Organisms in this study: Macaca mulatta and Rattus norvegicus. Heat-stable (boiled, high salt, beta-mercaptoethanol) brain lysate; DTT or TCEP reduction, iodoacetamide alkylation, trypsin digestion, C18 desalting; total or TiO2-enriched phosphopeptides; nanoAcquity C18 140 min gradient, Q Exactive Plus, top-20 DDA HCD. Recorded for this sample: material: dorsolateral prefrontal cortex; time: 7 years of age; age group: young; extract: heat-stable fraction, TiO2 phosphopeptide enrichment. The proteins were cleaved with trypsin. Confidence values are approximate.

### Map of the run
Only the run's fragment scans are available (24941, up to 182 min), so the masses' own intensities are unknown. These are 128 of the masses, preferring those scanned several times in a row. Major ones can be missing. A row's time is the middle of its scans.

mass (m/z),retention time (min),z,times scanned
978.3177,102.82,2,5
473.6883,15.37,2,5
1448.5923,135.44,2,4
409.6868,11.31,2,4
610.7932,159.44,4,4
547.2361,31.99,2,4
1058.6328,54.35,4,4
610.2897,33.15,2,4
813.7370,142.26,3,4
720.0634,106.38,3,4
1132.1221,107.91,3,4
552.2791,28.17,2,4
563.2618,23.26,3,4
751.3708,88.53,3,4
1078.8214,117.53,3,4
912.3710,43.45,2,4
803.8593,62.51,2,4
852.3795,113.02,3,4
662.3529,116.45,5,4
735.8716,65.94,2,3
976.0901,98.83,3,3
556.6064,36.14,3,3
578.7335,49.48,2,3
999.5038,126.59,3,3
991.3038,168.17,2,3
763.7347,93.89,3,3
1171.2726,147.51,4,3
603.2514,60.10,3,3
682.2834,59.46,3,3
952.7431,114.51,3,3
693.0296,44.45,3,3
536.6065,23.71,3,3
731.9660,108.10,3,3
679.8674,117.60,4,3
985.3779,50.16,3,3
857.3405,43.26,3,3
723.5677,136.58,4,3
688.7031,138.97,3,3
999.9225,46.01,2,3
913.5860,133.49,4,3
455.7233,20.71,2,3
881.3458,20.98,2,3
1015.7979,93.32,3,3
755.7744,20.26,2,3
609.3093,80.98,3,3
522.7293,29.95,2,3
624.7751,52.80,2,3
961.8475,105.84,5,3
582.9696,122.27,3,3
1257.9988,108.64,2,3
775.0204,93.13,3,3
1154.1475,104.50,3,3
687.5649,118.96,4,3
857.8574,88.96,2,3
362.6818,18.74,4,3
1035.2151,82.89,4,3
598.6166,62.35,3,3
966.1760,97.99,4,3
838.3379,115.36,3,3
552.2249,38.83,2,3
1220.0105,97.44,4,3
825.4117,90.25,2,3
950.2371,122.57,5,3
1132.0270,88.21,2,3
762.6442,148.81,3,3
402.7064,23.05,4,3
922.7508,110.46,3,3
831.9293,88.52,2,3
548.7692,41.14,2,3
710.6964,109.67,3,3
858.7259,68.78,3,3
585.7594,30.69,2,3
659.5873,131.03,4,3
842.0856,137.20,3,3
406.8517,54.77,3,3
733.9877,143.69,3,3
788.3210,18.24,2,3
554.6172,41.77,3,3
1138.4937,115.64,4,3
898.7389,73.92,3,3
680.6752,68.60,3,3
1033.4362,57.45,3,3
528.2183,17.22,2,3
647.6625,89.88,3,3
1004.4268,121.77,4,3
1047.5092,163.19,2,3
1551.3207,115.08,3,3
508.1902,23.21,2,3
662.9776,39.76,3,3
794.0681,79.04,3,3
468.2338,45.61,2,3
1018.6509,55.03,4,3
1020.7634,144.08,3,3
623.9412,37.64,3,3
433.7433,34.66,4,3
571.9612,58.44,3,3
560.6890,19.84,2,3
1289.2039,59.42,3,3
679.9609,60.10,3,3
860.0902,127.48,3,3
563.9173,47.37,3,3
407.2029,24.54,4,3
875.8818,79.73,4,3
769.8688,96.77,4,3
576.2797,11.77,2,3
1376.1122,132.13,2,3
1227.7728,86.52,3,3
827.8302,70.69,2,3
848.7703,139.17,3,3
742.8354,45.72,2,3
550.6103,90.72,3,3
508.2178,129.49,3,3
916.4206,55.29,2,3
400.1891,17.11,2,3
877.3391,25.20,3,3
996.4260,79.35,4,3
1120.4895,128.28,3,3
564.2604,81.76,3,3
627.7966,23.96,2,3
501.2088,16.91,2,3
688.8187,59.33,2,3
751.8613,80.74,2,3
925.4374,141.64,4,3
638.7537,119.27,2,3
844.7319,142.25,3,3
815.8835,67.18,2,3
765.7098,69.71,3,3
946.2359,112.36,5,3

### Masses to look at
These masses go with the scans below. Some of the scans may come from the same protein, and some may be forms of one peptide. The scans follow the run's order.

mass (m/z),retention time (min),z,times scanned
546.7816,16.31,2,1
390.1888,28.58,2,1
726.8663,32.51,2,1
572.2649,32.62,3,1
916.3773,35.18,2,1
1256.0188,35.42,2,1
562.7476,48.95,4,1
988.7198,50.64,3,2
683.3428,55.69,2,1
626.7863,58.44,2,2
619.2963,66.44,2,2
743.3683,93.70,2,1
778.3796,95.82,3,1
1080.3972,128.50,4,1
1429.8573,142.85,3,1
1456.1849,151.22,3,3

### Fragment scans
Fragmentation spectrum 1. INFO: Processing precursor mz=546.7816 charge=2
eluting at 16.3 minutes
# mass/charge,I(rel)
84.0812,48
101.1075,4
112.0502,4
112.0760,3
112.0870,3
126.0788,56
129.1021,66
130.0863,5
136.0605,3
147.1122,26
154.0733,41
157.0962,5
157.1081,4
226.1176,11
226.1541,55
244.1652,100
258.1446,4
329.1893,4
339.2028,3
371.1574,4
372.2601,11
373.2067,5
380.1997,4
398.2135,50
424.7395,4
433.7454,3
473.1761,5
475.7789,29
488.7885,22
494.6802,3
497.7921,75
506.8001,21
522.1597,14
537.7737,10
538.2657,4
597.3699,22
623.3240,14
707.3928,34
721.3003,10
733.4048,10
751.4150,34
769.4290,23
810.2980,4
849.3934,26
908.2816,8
Marked peaks: y1 +K at 147.1122, y2 +P at 244.1652, y3 +K at 372.2601, y5 +PQ at 597.3699, b3 +RAT at 329.1893, b6 +S[Phospho]PQ at 721.3003, b7 +K at 849.3934, y1-H2O at 129.1021, y1-NH3 at 130.0863, y2-H2O at 226.1541, b4-H3PO4 at 398.2135, b6-H3PO4 at 623.3240, b7-H3PO4 at 751.4150, b8-H3PO4^2+ at 424.7395, p-H3PO4^2+ at 497.7921, p-H2O^2+ at 537.7737, p-NH3^2+ at 538.2657, internal-PQ at 226.1176, Imm-K-NH3 at 84.0812, Imm-K at 101.1075, Imm-R-NH3 at 112.0870
Best candidate: RATS[Phospho]PQKPK
Confidence: 98%
Runners-up: nothing close

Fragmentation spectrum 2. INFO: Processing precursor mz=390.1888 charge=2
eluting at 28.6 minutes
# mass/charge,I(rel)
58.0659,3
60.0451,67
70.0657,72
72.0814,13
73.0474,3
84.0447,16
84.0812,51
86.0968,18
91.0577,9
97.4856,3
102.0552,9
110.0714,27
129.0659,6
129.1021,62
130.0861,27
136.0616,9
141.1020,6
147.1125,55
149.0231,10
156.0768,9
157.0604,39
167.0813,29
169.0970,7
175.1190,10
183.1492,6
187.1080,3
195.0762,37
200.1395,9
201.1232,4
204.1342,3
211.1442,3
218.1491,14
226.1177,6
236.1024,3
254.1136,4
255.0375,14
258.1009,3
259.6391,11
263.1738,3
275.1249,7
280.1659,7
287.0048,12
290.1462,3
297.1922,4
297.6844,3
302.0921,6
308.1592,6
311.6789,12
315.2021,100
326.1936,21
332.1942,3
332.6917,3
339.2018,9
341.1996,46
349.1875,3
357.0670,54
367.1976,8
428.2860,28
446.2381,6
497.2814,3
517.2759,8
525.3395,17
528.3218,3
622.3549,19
Marked peaks: y1 +K at 147.1125, y2 +A at 218.1491, y3 +P at 315.2021, y4 +L at 428.2860, y5 +P at 525.3395, y5^2+ at 263.1738, b2 +SS[Phospho] at 255.0375, y1-H2O at 129.1021, y1-NH3 at 130.0861, y2-H2O at 200.1395, y2-NH3 at 201.1232, y3-H2O at 297.1922, y6-H3PO4^2+ at 297.6844, b2-H3PO4 at 157.0604, b3-H3PO4 at 254.1136, b4-H3PO4 at 367.1976, a1 at 60.0451, p-H3PO4^2+ at 341.1996, internal-PA-CO at 141.1020, internal-PA at 169.0970, internal-PL-CO at 183.1492, internal-PL at 211.1442, Imm-P at 70.0657, Imm-K-NH3 at 84.0812, Imm-L/I at 86.0968
Best candidate: SS[Phospho]PLPAK
Confidence: 90%
Runners-up: S[Phospho]SPLPAK - 5%

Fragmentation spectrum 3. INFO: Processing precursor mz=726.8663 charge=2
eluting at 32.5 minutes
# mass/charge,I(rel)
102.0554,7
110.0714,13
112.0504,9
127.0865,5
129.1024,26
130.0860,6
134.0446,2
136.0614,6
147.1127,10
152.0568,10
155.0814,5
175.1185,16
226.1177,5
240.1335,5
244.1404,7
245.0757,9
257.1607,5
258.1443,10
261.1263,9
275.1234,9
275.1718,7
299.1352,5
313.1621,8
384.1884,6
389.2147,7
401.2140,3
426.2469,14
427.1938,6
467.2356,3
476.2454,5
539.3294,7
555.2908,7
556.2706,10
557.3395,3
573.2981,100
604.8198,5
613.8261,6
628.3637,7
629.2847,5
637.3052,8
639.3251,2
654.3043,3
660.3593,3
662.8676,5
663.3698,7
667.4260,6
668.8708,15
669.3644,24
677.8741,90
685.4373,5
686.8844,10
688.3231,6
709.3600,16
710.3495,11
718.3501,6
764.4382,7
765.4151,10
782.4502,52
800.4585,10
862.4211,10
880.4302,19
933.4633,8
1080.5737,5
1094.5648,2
Marked peaks: y1 +K at 147.1127, y2 +Q at 275.1718, y3 +N at 389.2147, y4 +S at 476.2454, y5 +P at 573.2981, y6 +D at 688.3231, b2 +RS at 244.1404, b5 +S[Phospho]II at 637.3052, b7 +KD at 880.4302, y1-H2O at 129.1024, y1-NH3 at 130.0860, y2-H2O at 257.1607, y2-NH3 at 258.1443, y5-H2O at 555.2908, y5-NH3 at 556.2706, b3-H3PO4 at 313.1621, b4-H3PO4 at 426.2469, b5-H3PO4 at 539.3294, b6-H3PO4 at 667.4260, b7-H3PO4 at 782.4502, b7-H2O at 862.4211, b10-H3PO4 at 1080.5737, b11-H3PO4^2+ at 604.8198, p-H3PO4^2+ at 677.8741, p-NH3^2+ at 718.3501, internal-PSN at 299.1352, internal-PSNQ at 427.1938
Best candidate: RSS[Phospho]IIKDPSNQK
Confidence: 90%
Runners-up: RS[Phospho]SIIKDPSNQK - 5%

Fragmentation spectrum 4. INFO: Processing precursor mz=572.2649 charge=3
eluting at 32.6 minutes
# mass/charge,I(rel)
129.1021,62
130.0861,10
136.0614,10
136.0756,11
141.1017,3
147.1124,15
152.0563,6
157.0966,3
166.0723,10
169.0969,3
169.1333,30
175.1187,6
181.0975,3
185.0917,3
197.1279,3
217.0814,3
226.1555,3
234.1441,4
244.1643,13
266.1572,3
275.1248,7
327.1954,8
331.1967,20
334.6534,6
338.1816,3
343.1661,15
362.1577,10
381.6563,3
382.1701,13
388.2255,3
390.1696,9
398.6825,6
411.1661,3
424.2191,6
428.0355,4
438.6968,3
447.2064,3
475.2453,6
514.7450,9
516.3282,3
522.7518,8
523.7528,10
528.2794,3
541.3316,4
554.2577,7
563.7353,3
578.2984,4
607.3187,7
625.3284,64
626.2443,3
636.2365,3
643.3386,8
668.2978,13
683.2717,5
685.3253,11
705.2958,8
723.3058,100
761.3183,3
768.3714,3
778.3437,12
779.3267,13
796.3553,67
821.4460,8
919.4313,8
Marked peaks: y1 +K at 147.1124, y2 +P at 244.1643, y3 +S[Phospho] at 411.1661, y5 +SQ at 626.2443, y6 +P at 723.3058, y6^2+ at 362.1577, y8 +PV at 919.4313, b3 +LSH at 338.1816, b5 +TD at 554.2577, b6 +N at 668.2978, b6^2+ at 334.6534, b7 +Q at 796.3553, b7^2+ at 398.6825, b8^2+ +P at 447.2064, y1-H2O at 129.1021, y1-NH3 at 130.0861, y2-H2O at 226.1555, y3-H3PO4^2+ at 157.0966, y5-H3PO4 at 528.2794, y6-H3PO4 at 625.3284, y6-H2O at 705.2958, y8-H3PO4 at 821.4460, b7-H2O at 778.3437, b7-NH3 at 779.3267, b7-NH3^2+ at 390.1696, b8-NH3^2+ at 438.6968, internal-PV-CO at 169.1333, internal-PS at 185.0917, internal-PV at 197.1279, internal-TD at 217.0814
Best candidate: LSHTDNQPVPSQS[Phospho]PK
Confidence: 70%
Runners-up: LSHTDNQPVPS[Phospho]QSPK - 30%

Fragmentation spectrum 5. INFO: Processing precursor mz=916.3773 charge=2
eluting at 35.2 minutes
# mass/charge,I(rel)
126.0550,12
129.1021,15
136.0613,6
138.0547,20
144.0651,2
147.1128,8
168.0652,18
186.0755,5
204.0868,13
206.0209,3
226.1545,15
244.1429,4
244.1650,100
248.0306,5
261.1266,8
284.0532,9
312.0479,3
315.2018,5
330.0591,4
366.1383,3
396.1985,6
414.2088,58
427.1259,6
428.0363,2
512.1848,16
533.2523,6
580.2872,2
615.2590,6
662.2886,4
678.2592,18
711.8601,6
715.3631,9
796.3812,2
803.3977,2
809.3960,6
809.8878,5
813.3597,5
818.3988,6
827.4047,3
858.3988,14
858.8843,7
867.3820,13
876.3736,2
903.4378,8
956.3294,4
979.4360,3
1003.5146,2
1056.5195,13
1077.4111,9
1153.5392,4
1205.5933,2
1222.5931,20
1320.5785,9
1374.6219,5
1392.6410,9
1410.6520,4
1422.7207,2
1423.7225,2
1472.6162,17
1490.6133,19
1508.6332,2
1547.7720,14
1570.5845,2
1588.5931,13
Marked peaks: y1 +K at 147.1128, y2 +P at 244.1650, y5 +SSD at 533.2523, y6 +E at 662.2886, y10 at 1056.5195, y12 +PS[Phospho] at 1320.5785, y14 +ST at 1508.6332, b4 at 512.1848, b14 at 1588.5931, y1-H2O at 129.1021, y2-H2O at 226.1545, y12-H3PO4 at 1222.5931, y14-H3PO4 at 1410.6520, b4-H3PO4 at 414.2088, b6-H3PO4 at 678.2592, b8-H3PO4 at 876.3736, b8-H2O at 956.3294, b14-H3PO4 at 1490.6133, b14-H2O at 1570.5845, p-H3PO4^2+ at 867.3820, internal-PVESSD at 615.2590
Best candidate: S[Phospho]RSTPS[Phospho]PTPVESSDPK
Confidence: 98%
Runners-up: nothing close

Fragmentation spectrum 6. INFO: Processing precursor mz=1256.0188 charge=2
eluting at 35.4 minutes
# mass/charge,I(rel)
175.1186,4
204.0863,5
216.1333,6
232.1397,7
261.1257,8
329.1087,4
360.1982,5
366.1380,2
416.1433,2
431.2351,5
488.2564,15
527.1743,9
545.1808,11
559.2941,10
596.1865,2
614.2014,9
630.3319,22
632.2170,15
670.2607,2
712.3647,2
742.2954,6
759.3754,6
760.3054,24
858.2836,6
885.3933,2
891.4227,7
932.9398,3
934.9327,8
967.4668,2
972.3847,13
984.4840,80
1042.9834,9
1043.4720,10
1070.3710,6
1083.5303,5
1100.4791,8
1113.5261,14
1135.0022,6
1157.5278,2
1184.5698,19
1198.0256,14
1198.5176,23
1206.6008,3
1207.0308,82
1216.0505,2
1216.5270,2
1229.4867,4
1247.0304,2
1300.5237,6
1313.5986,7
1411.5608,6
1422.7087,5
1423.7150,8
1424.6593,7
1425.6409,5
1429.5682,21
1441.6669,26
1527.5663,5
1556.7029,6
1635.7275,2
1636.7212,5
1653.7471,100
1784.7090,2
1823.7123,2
Marked peaks: y1 +R at 175.1186, y2 +G at 232.1397, y3 +Q at 360.1982, y4 +A at 431.2351, y5 +G at 488.2564, y6 +A at 559.2941, y7 +A at 630.3319, y8 +E at 759.3754, y10 +PQ at 984.4840, y11 +E at 1113.5261, y12 +A at 1184.5698, y13 +E at 1313.5986, y14 +Q at 1441.6669, y15 +D at 1556.7029, y16 +P at 1653.7471, y17^2+ +K at 891.4227, y18^2+ +S at 934.9327, y20^2+ +SE at 1042.9834, y21^2+ +D at 1100.4791, b8 at 858.2836, b10 +PD at 1070.3710, y10-NH3 at 967.4668, y16-H2O at 1635.7275, y16-NH3 at 1636.7212, y22-H3PO4^2+ at 1135.0022, b4-H3PO4 at 329.1087, b5-H3PO4 at 416.1433, b6-H3PO4 at 545.1808, b7-H3PO4 at 632.2170, b8-H3PO4 at 760.3054, b10-H3PO4 at 972.3847, b12-H3PO4 at 1229.4867, b13-H3PO4 at 1300.5237, b14-H3PO4 at 1429.5682, p-H3PO4^2+ at 1207.0308, internal-SK at 216.1333
Best candidate: SGS[Phospho]DSESKPDQEAEPQEAAGAQGR
Confidence: 85%
Runners-up: S[Phospho]GSDSESKPDQEAEPQEAAGAQGR - 5%

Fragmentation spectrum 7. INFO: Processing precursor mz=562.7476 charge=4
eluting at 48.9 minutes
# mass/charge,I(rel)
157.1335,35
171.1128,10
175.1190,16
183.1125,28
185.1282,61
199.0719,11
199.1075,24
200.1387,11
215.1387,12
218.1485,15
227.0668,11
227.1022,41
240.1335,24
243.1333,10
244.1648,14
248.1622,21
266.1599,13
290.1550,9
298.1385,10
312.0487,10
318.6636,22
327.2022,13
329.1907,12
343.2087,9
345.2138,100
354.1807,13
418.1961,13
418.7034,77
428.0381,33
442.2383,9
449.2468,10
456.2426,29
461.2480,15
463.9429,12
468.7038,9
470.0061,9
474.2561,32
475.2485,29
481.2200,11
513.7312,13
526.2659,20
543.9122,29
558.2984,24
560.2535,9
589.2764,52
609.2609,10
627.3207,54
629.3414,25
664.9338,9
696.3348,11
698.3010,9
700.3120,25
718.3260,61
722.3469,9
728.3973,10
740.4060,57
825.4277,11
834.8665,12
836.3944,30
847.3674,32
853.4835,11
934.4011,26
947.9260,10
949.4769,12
Marked peaks: y2 +TK at 248.1622, y3 +P at 345.2138, y4 +E at 474.2561, y6 +ED at 718.3260, y7 +E at 847.3674, y8 +S at 934.4011, b2 +IA at 185.1282, y3-H2O at 327.2022, y4-H2O at 456.2426, y6-H2O at 700.3120, y15-H3PO4^2+ at 834.8665, y17-H3PO4^2+ at 947.9260, a2 at 157.1335, internal-AAP at 240.1335, internal-APE at 298.1385
Best candidate: IAAPELHKGDS[Phospho]DSEEDEPTK
Confidence: 95%
Runners-up: IAAPELHKGDSDS[Phospho]EEDEPTK - 5%

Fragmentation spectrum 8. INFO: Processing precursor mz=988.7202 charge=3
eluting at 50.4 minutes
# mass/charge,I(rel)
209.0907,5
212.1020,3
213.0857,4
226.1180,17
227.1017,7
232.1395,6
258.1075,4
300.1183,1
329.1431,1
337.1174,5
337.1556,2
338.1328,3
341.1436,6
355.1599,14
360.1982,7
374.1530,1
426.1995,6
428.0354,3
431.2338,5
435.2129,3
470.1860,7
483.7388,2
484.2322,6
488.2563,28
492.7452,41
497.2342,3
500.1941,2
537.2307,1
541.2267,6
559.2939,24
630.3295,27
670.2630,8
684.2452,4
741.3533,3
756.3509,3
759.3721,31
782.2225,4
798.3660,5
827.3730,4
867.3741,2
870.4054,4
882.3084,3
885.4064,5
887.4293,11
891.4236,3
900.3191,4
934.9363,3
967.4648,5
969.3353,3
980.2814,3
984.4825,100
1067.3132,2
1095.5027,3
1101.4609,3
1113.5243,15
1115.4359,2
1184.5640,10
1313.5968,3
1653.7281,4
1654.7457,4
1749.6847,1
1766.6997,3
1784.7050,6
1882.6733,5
Compared with scan 6, the neutral mass is about 453.12 Da heavier. Shared peaks include scan 6's y8, y10, y11, y12, y13, y16, y17^2+ and y18^2+.
Marked peaks: y2 +GR at 232.1395, y3 +Q at 360.1982, y4 +A at 431.2338, y5 +G at 488.2563, y6 +A at 559.2939, y7 +A at 630.3295, y8 +E at 759.3721, y9 +Q at 887.4293, y10 +P at 984.4825, y10^2+ at 492.7452, y11 +E at 1113.5243, y12 +A at 1184.5640, y13 +E at 1313.5968, y16 +PDQ at 1653.7281, y16^2+ at 827.3730, y17^2+ +K at 891.4236, y18^2+ +S at 934.9363, b3 +[Acetyl]-TTE at 374.1530, y9-NH3 at 870.4054, y9-H2O^2+ at 435.2129, y10-NH3 at 967.4648, y10-H2O^2+ at 483.7388, y10-NH3^2+ at 484.2322, b2-H2O at 227.1017, b5-H3PO4 at 500.1941, b7-H3PO4 at 782.2225, b17-H3PO4 at 1882.6733, internal-PD at 213.0857, internal-PQ at 226.1180, internal-QE at 258.1075, internal-QEA at 329.1431, internal-PDQ at 341.1436, internal-EPQ at 355.1599, internal-AEPQ at 426.1995, internal-PDQE at 470.1860, internal-PQEAA at 497.2342, internal-PDQEA at 541.2267, internal-PDQEAE at 670.2630, y16 isotope at 1654.7457
Best candidate: [Acetyl]-TTES[Phospho]GS[Phospho]DSESKPDQEAEPQEAAGAQGR
Confidence: 60%
Runners-up: [Acetyl]-TTES[Phospho]GSDS[Phospho]ESKPDQEAEPQEAAGAQGR - 15%; [Acetyl]-TTESGS[Phospho]DS[Phospho]ESKPDQEAEPQEAAGAQGR - 5%

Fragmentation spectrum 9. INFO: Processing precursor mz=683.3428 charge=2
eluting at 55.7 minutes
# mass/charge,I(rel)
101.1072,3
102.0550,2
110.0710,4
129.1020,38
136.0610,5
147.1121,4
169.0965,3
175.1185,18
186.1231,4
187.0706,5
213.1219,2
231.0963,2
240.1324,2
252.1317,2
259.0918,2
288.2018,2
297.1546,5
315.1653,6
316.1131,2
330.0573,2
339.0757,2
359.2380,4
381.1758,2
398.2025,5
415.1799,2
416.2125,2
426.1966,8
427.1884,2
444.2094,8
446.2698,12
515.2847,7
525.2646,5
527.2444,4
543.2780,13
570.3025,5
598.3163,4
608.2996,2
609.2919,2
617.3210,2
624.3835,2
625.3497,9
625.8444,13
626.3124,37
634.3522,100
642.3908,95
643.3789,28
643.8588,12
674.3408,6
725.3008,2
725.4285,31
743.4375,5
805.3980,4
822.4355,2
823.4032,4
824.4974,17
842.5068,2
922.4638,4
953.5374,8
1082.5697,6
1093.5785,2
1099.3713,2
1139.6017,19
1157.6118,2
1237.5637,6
Marked peaks: y1 +R at 175.1185, y2 +I at 288.2018, y3 +A at 359.2380, y4 +S at 446.2698, y6 +PV at 642.3908, y7 +T[Phospho] at 823.4032, y8 +V at 922.4638, b2 +KG at 186.1231, b3 +E at 315.1653, b4 +E at 444.2094, b5 +V at 543.2780, y6-H2O at 624.3835, y7-H3PO4 at 725.4285, y7-H2O at 805.3980, y8-H3PO4 at 824.4974, y9-H3PO4 at 953.5374, y10-H3PO4 at 1082.5697, y11-H3PO4 at 1139.6017, y11-H3PO4^2+ at 570.3025, b2-NH3 at 169.0965, b3-H2O at 297.1546, b4-H2O at 426.1966, b5-H2O at 525.2646, b6-H3PO4 at 626.3124, b8-H3PO4 at 822.4355, b11-H3PO4 at 1093.5785, a1 at 101.1072, a4 at 416.2125, p-H3PO4^2+ at 634.3522, p-H2O^2+ at 674.3408, internal-GE at 187.0706, internal-EE-CO at 231.0963, internal-EE at 259.0918, internal-GEE at 316.1131, internal-GEEV at 415.1799, Imm-E at 102.0550
Best candidate: KGEEVT[Phospho]PVSAIR
Confidence: 99%
Runners-up: nothing close

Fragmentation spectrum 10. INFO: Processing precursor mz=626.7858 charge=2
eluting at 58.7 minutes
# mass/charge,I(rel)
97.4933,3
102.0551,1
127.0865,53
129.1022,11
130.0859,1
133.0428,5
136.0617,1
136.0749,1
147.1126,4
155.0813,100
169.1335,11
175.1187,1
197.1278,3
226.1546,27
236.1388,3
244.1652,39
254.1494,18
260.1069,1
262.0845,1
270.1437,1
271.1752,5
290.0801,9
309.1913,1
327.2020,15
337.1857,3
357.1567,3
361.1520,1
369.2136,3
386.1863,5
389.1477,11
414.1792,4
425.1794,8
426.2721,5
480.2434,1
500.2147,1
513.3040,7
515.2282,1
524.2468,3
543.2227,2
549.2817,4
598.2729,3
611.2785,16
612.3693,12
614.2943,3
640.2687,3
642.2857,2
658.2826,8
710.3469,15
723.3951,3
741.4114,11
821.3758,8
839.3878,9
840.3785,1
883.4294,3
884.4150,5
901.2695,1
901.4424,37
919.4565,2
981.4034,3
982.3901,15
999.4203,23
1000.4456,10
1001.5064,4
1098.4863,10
Marked peaks: none
Best candidate: not identified

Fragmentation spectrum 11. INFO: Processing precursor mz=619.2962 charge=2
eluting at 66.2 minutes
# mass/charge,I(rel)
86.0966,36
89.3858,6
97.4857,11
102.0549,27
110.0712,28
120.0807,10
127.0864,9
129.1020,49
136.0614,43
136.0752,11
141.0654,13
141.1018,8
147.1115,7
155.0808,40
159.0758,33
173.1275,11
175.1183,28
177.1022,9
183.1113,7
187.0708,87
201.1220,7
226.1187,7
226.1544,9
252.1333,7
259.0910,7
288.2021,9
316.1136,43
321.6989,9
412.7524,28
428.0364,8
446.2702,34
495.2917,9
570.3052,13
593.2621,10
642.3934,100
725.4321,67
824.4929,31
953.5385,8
Relative to scan 9, this peptide measures about 128.09 Da lighter. The peaks in common include that scan's y1, y2, y4 and y6. Shifted by that mass: scan 9's b3 to 187.0708 (b2 here), b4 to 316.1136 (b3 here).
Marked peaks: y1 +R at 175.1183, y2 +I at 288.2021, y4 +SA at 446.2702, y6 +PV at 642.3934, y6^2+ at 321.6989, b2 +GE at 187.0708, b3 +E at 316.1136, y7-H3PO4 at 725.4321, y8-H3PO4 at 824.4929, y8-H3PO4^2+ at 412.7524, y9-H3PO4 at 953.5385, a2 at 159.0758, p-H3PO4^2+ at 570.3052, internal-EE at 259.0910, Imm-L/I at 86.0966, Imm-E at 102.0549
Best candidate: GEEVT[Phospho]PVSAIR
Confidence: 99%
Runners-up: nothing close

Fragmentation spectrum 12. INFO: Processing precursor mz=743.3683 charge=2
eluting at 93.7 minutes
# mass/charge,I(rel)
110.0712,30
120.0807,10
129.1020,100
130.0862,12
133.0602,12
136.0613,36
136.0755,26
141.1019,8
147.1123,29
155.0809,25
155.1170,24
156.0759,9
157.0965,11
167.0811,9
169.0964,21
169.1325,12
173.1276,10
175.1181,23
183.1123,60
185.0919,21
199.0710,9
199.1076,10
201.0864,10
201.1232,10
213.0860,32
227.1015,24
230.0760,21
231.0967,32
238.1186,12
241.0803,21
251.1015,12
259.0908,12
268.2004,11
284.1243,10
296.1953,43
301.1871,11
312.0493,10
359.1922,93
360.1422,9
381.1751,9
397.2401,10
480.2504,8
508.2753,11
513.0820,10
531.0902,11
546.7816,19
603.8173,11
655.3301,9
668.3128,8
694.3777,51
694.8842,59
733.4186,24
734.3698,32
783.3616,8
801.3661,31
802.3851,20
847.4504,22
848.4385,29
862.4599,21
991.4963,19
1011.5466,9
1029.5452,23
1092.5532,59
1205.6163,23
Marked peaks: y1 +K at 147.1123, y3 +PD at 359.1922, y6 +FKV at 733.4186, y7 +E at 862.4599, y8 +E at 991.4963, y9 +T at 1092.5532, y9^2+ at 546.7816, y1-H2O at 129.1020, y1-NH3 at 130.0862, b2-H3PO4 at 183.1123, b3-H3PO4 at 296.1953, b4-H3PO4 at 397.2401, b6-H3PO4 at 655.3301, b7-H3PO4 at 802.3851, b9-H3PO4 at 1029.5452, p-H3PO4^2+ at 694.3777, p-H2O^2+ at 734.3698, Imm-F at 120.0807, p-H3PO4^2+ isotope at 694.8842
Best candidate: T[Phospho]VITEEFKVPDK
Confidence: 99%
Runners-up: nothing close

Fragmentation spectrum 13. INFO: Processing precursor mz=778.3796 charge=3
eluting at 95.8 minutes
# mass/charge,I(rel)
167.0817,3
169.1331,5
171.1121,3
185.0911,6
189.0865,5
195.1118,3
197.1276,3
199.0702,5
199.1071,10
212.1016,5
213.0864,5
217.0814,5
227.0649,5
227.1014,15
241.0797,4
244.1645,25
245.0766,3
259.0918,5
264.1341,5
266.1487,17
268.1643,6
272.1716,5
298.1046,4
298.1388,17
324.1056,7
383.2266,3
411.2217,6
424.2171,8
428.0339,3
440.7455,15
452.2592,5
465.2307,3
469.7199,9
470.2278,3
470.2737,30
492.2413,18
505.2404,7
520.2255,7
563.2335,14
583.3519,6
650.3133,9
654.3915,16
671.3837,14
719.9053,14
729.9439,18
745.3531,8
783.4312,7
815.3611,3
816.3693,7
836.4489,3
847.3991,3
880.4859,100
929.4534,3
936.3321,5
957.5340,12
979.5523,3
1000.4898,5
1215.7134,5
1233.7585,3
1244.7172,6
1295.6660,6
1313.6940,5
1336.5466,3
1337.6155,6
Marked peaks: y2 +PR at 272.1716, y4 +PT at 470.2737, y5 +I at 583.3519, y6 +A at 654.3915, y7 +E at 783.4312, y8 +P at 880.4859, y8^2+ at 440.7455, y9 +V at 979.5523, b5 at 424.2171, b7 +PE at 650.3133, y4-H2O at 452.2592, b14-H2O at 1336.5466, internal-PPA at 266.1487, internal-AVP at 268.1643, internal-APE at 298.1388, internal-AIPT at 383.2266, internal-PEAI at 411.2217, internal-PPAPE at 492.2413
Best candidate: ASPPAPEPSS[Phospho]PNAAVPEAIPTPR
Confidence: 70%
Runners-up: ASPPAPEPS[Phospho]SPNAAVPEAIPTPR - 20%

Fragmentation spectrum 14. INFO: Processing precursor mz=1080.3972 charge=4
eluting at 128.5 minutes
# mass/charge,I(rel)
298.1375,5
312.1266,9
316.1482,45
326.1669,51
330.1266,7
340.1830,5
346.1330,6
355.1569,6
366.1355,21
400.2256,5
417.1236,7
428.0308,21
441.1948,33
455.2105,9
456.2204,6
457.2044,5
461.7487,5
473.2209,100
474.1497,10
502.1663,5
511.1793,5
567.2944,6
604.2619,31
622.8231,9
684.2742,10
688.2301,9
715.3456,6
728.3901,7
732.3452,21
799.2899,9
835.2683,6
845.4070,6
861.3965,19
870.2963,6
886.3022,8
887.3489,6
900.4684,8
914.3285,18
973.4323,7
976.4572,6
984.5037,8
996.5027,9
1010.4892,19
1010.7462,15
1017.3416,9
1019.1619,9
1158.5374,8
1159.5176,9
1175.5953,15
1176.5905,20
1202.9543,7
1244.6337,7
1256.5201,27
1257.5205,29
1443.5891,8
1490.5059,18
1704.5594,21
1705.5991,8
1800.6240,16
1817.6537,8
Marked peaks: y4 at 473.2209, y5 +M at 604.2619, y7 +EK at 861.3965, b4 at 511.1793, b7 +M[Oxidation]NN at 886.3022, b8 +M at 1017.3416, b15 at 1704.5594, b16 +L at 1817.6537, y4-H2O at 455.2105, b3-H2O at 346.1330, b16-NH3 at 1800.6240, internal-DLP at 326.1669, internal-DVD at 330.1266, internal-LPE at 340.1830, internal-GDED at 417.1236, internal-PEVD at 441.1948
Best candidate: FSEM[Oxidation]M[Oxidation]NNMGGDEDVDLPEVDGADDDSQDS[Phospho]DDEKMPDLE
Confidence: 60%
Runners-up: FSEM[Oxidation]M[Oxidation]NNMGGDEDVDLPEVDGADDDS[Phospho]QDSDDEKMPDLE - 20%; FSEM[Oxidation]MNNM[Oxidation]GGDEDVDLPEVDGADDDS[Phospho]QDSDDEKMPDLE - 5%

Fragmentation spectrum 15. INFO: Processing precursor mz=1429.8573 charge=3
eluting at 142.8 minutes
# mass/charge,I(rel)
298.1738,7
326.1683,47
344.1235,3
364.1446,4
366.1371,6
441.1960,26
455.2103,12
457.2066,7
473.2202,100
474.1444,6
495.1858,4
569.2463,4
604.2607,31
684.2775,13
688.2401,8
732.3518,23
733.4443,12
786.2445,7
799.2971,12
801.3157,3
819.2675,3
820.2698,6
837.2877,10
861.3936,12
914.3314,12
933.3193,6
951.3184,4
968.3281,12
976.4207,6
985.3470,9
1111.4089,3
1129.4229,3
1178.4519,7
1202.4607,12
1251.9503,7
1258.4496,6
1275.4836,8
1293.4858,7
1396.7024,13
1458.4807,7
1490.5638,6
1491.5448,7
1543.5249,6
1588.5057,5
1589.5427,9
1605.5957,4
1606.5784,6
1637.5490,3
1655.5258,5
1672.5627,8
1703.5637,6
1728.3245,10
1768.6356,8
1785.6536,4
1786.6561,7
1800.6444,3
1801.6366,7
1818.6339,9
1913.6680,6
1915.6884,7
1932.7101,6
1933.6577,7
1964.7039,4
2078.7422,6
Marked peaks: none
Best candidate: none found

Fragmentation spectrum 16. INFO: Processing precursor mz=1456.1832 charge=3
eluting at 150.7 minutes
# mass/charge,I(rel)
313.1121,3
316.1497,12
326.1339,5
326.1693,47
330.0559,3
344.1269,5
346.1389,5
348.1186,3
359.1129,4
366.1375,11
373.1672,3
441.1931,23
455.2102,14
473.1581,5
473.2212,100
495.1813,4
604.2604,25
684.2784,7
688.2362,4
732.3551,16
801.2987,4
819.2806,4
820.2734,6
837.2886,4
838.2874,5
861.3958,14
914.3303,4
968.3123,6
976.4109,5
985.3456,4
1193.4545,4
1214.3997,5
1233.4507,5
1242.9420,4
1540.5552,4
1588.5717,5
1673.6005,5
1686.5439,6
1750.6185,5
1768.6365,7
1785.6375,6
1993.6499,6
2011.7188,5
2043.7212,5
Marked peaks: y4 at 473.2212, y5 +M at 604.2604, y6 +K at 732.3551, y7 +E at 861.3958, b8 at 985.3456, y4-H2O at 455.2102, b3-H2O at 346.1389, b7-NH3 at 837.2886, b16-NH3 at 1768.6365, internal-DLP at 326.1693, internal-MPD at 344.1269, internal-SEM at 348.1186, internal-DEK at 373.1672, internal-PEVD at 441.1931
Best candidate: FSEMMNNMGGDEDVDLPEVDGADDDS[Phospho]QDS[Phospho]DDEKMPDLE
Confidence: 60%
Runners-up: nothing close

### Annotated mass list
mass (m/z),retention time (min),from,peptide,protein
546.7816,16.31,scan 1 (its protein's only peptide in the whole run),RATS[Phospho]PQKPK,Mobp (rests on one peptide)
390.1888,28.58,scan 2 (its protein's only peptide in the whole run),SS[Phospho]PLPAK (site uncertain),MEPCE (rests on one peptide)
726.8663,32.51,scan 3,RSS[Phospho]IIKDPSNQK (site uncertain),PLCL1
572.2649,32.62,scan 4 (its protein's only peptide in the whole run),LSHTDNQPVPSQS[Phospho]PK (site uncertain),ICA1L (rests on one peptide)
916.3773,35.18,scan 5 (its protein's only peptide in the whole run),S[Phospho]RSTPS[Phospho]PTPVESSDPK,ZNF358 (rests on one peptide)
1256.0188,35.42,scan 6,SGS[Phospho]DSESKPDQEAEPQEAAGAQGR (site uncertain),EPB41L3
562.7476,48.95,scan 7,IAAPELHKGDS[Phospho]DSEEDEPTK (site uncertain),PRCC
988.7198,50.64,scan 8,[Acetyl]-TTES[Phospho]GS[Phospho]DSESKPDQEAEPQEAAGAQGR (site uncertain),EPB41L3
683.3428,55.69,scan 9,KGEEVT[Phospho]PVSAIR,EPB41L3
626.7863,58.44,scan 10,no label,-
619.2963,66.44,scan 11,GEEVT[Phospho]PVSAIR,EPB41L3
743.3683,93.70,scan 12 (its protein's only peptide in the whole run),T[Phospho]VITEEFKVPDK,FUBP3 (rests on one peptide)
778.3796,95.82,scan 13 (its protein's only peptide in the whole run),ASPPAPEPSS[Phospho]PNAAVPEAIPTPR (site uncertain),SCAND1 (rests on one peptide)
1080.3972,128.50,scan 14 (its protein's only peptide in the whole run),FSEM[Oxidation]M[Oxidation]NNMGGDEDVDLPEVDGADDDSQDS[Phospho]DDEKMPDLE (site uncertain),PTGES3 (rests on one peptide)
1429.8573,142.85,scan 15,no label,-
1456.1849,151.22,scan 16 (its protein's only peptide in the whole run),FSEMMNNMGGDEDVDLPEVDGADDDS[Phospho]QDS[Phospho]DDEKMPDLE (uncertain),"PTGES3, if the peptide is right (rests on one peptide)"

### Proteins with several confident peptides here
- Scans 6, 8, 9 and 11: 4 peptides of Erythrocyte membrane protein band 4.1 like 3 (EPB41L3, A0A5F7ZP96). These scans cover residues 147-173 and 650-661 of its 1552 residues.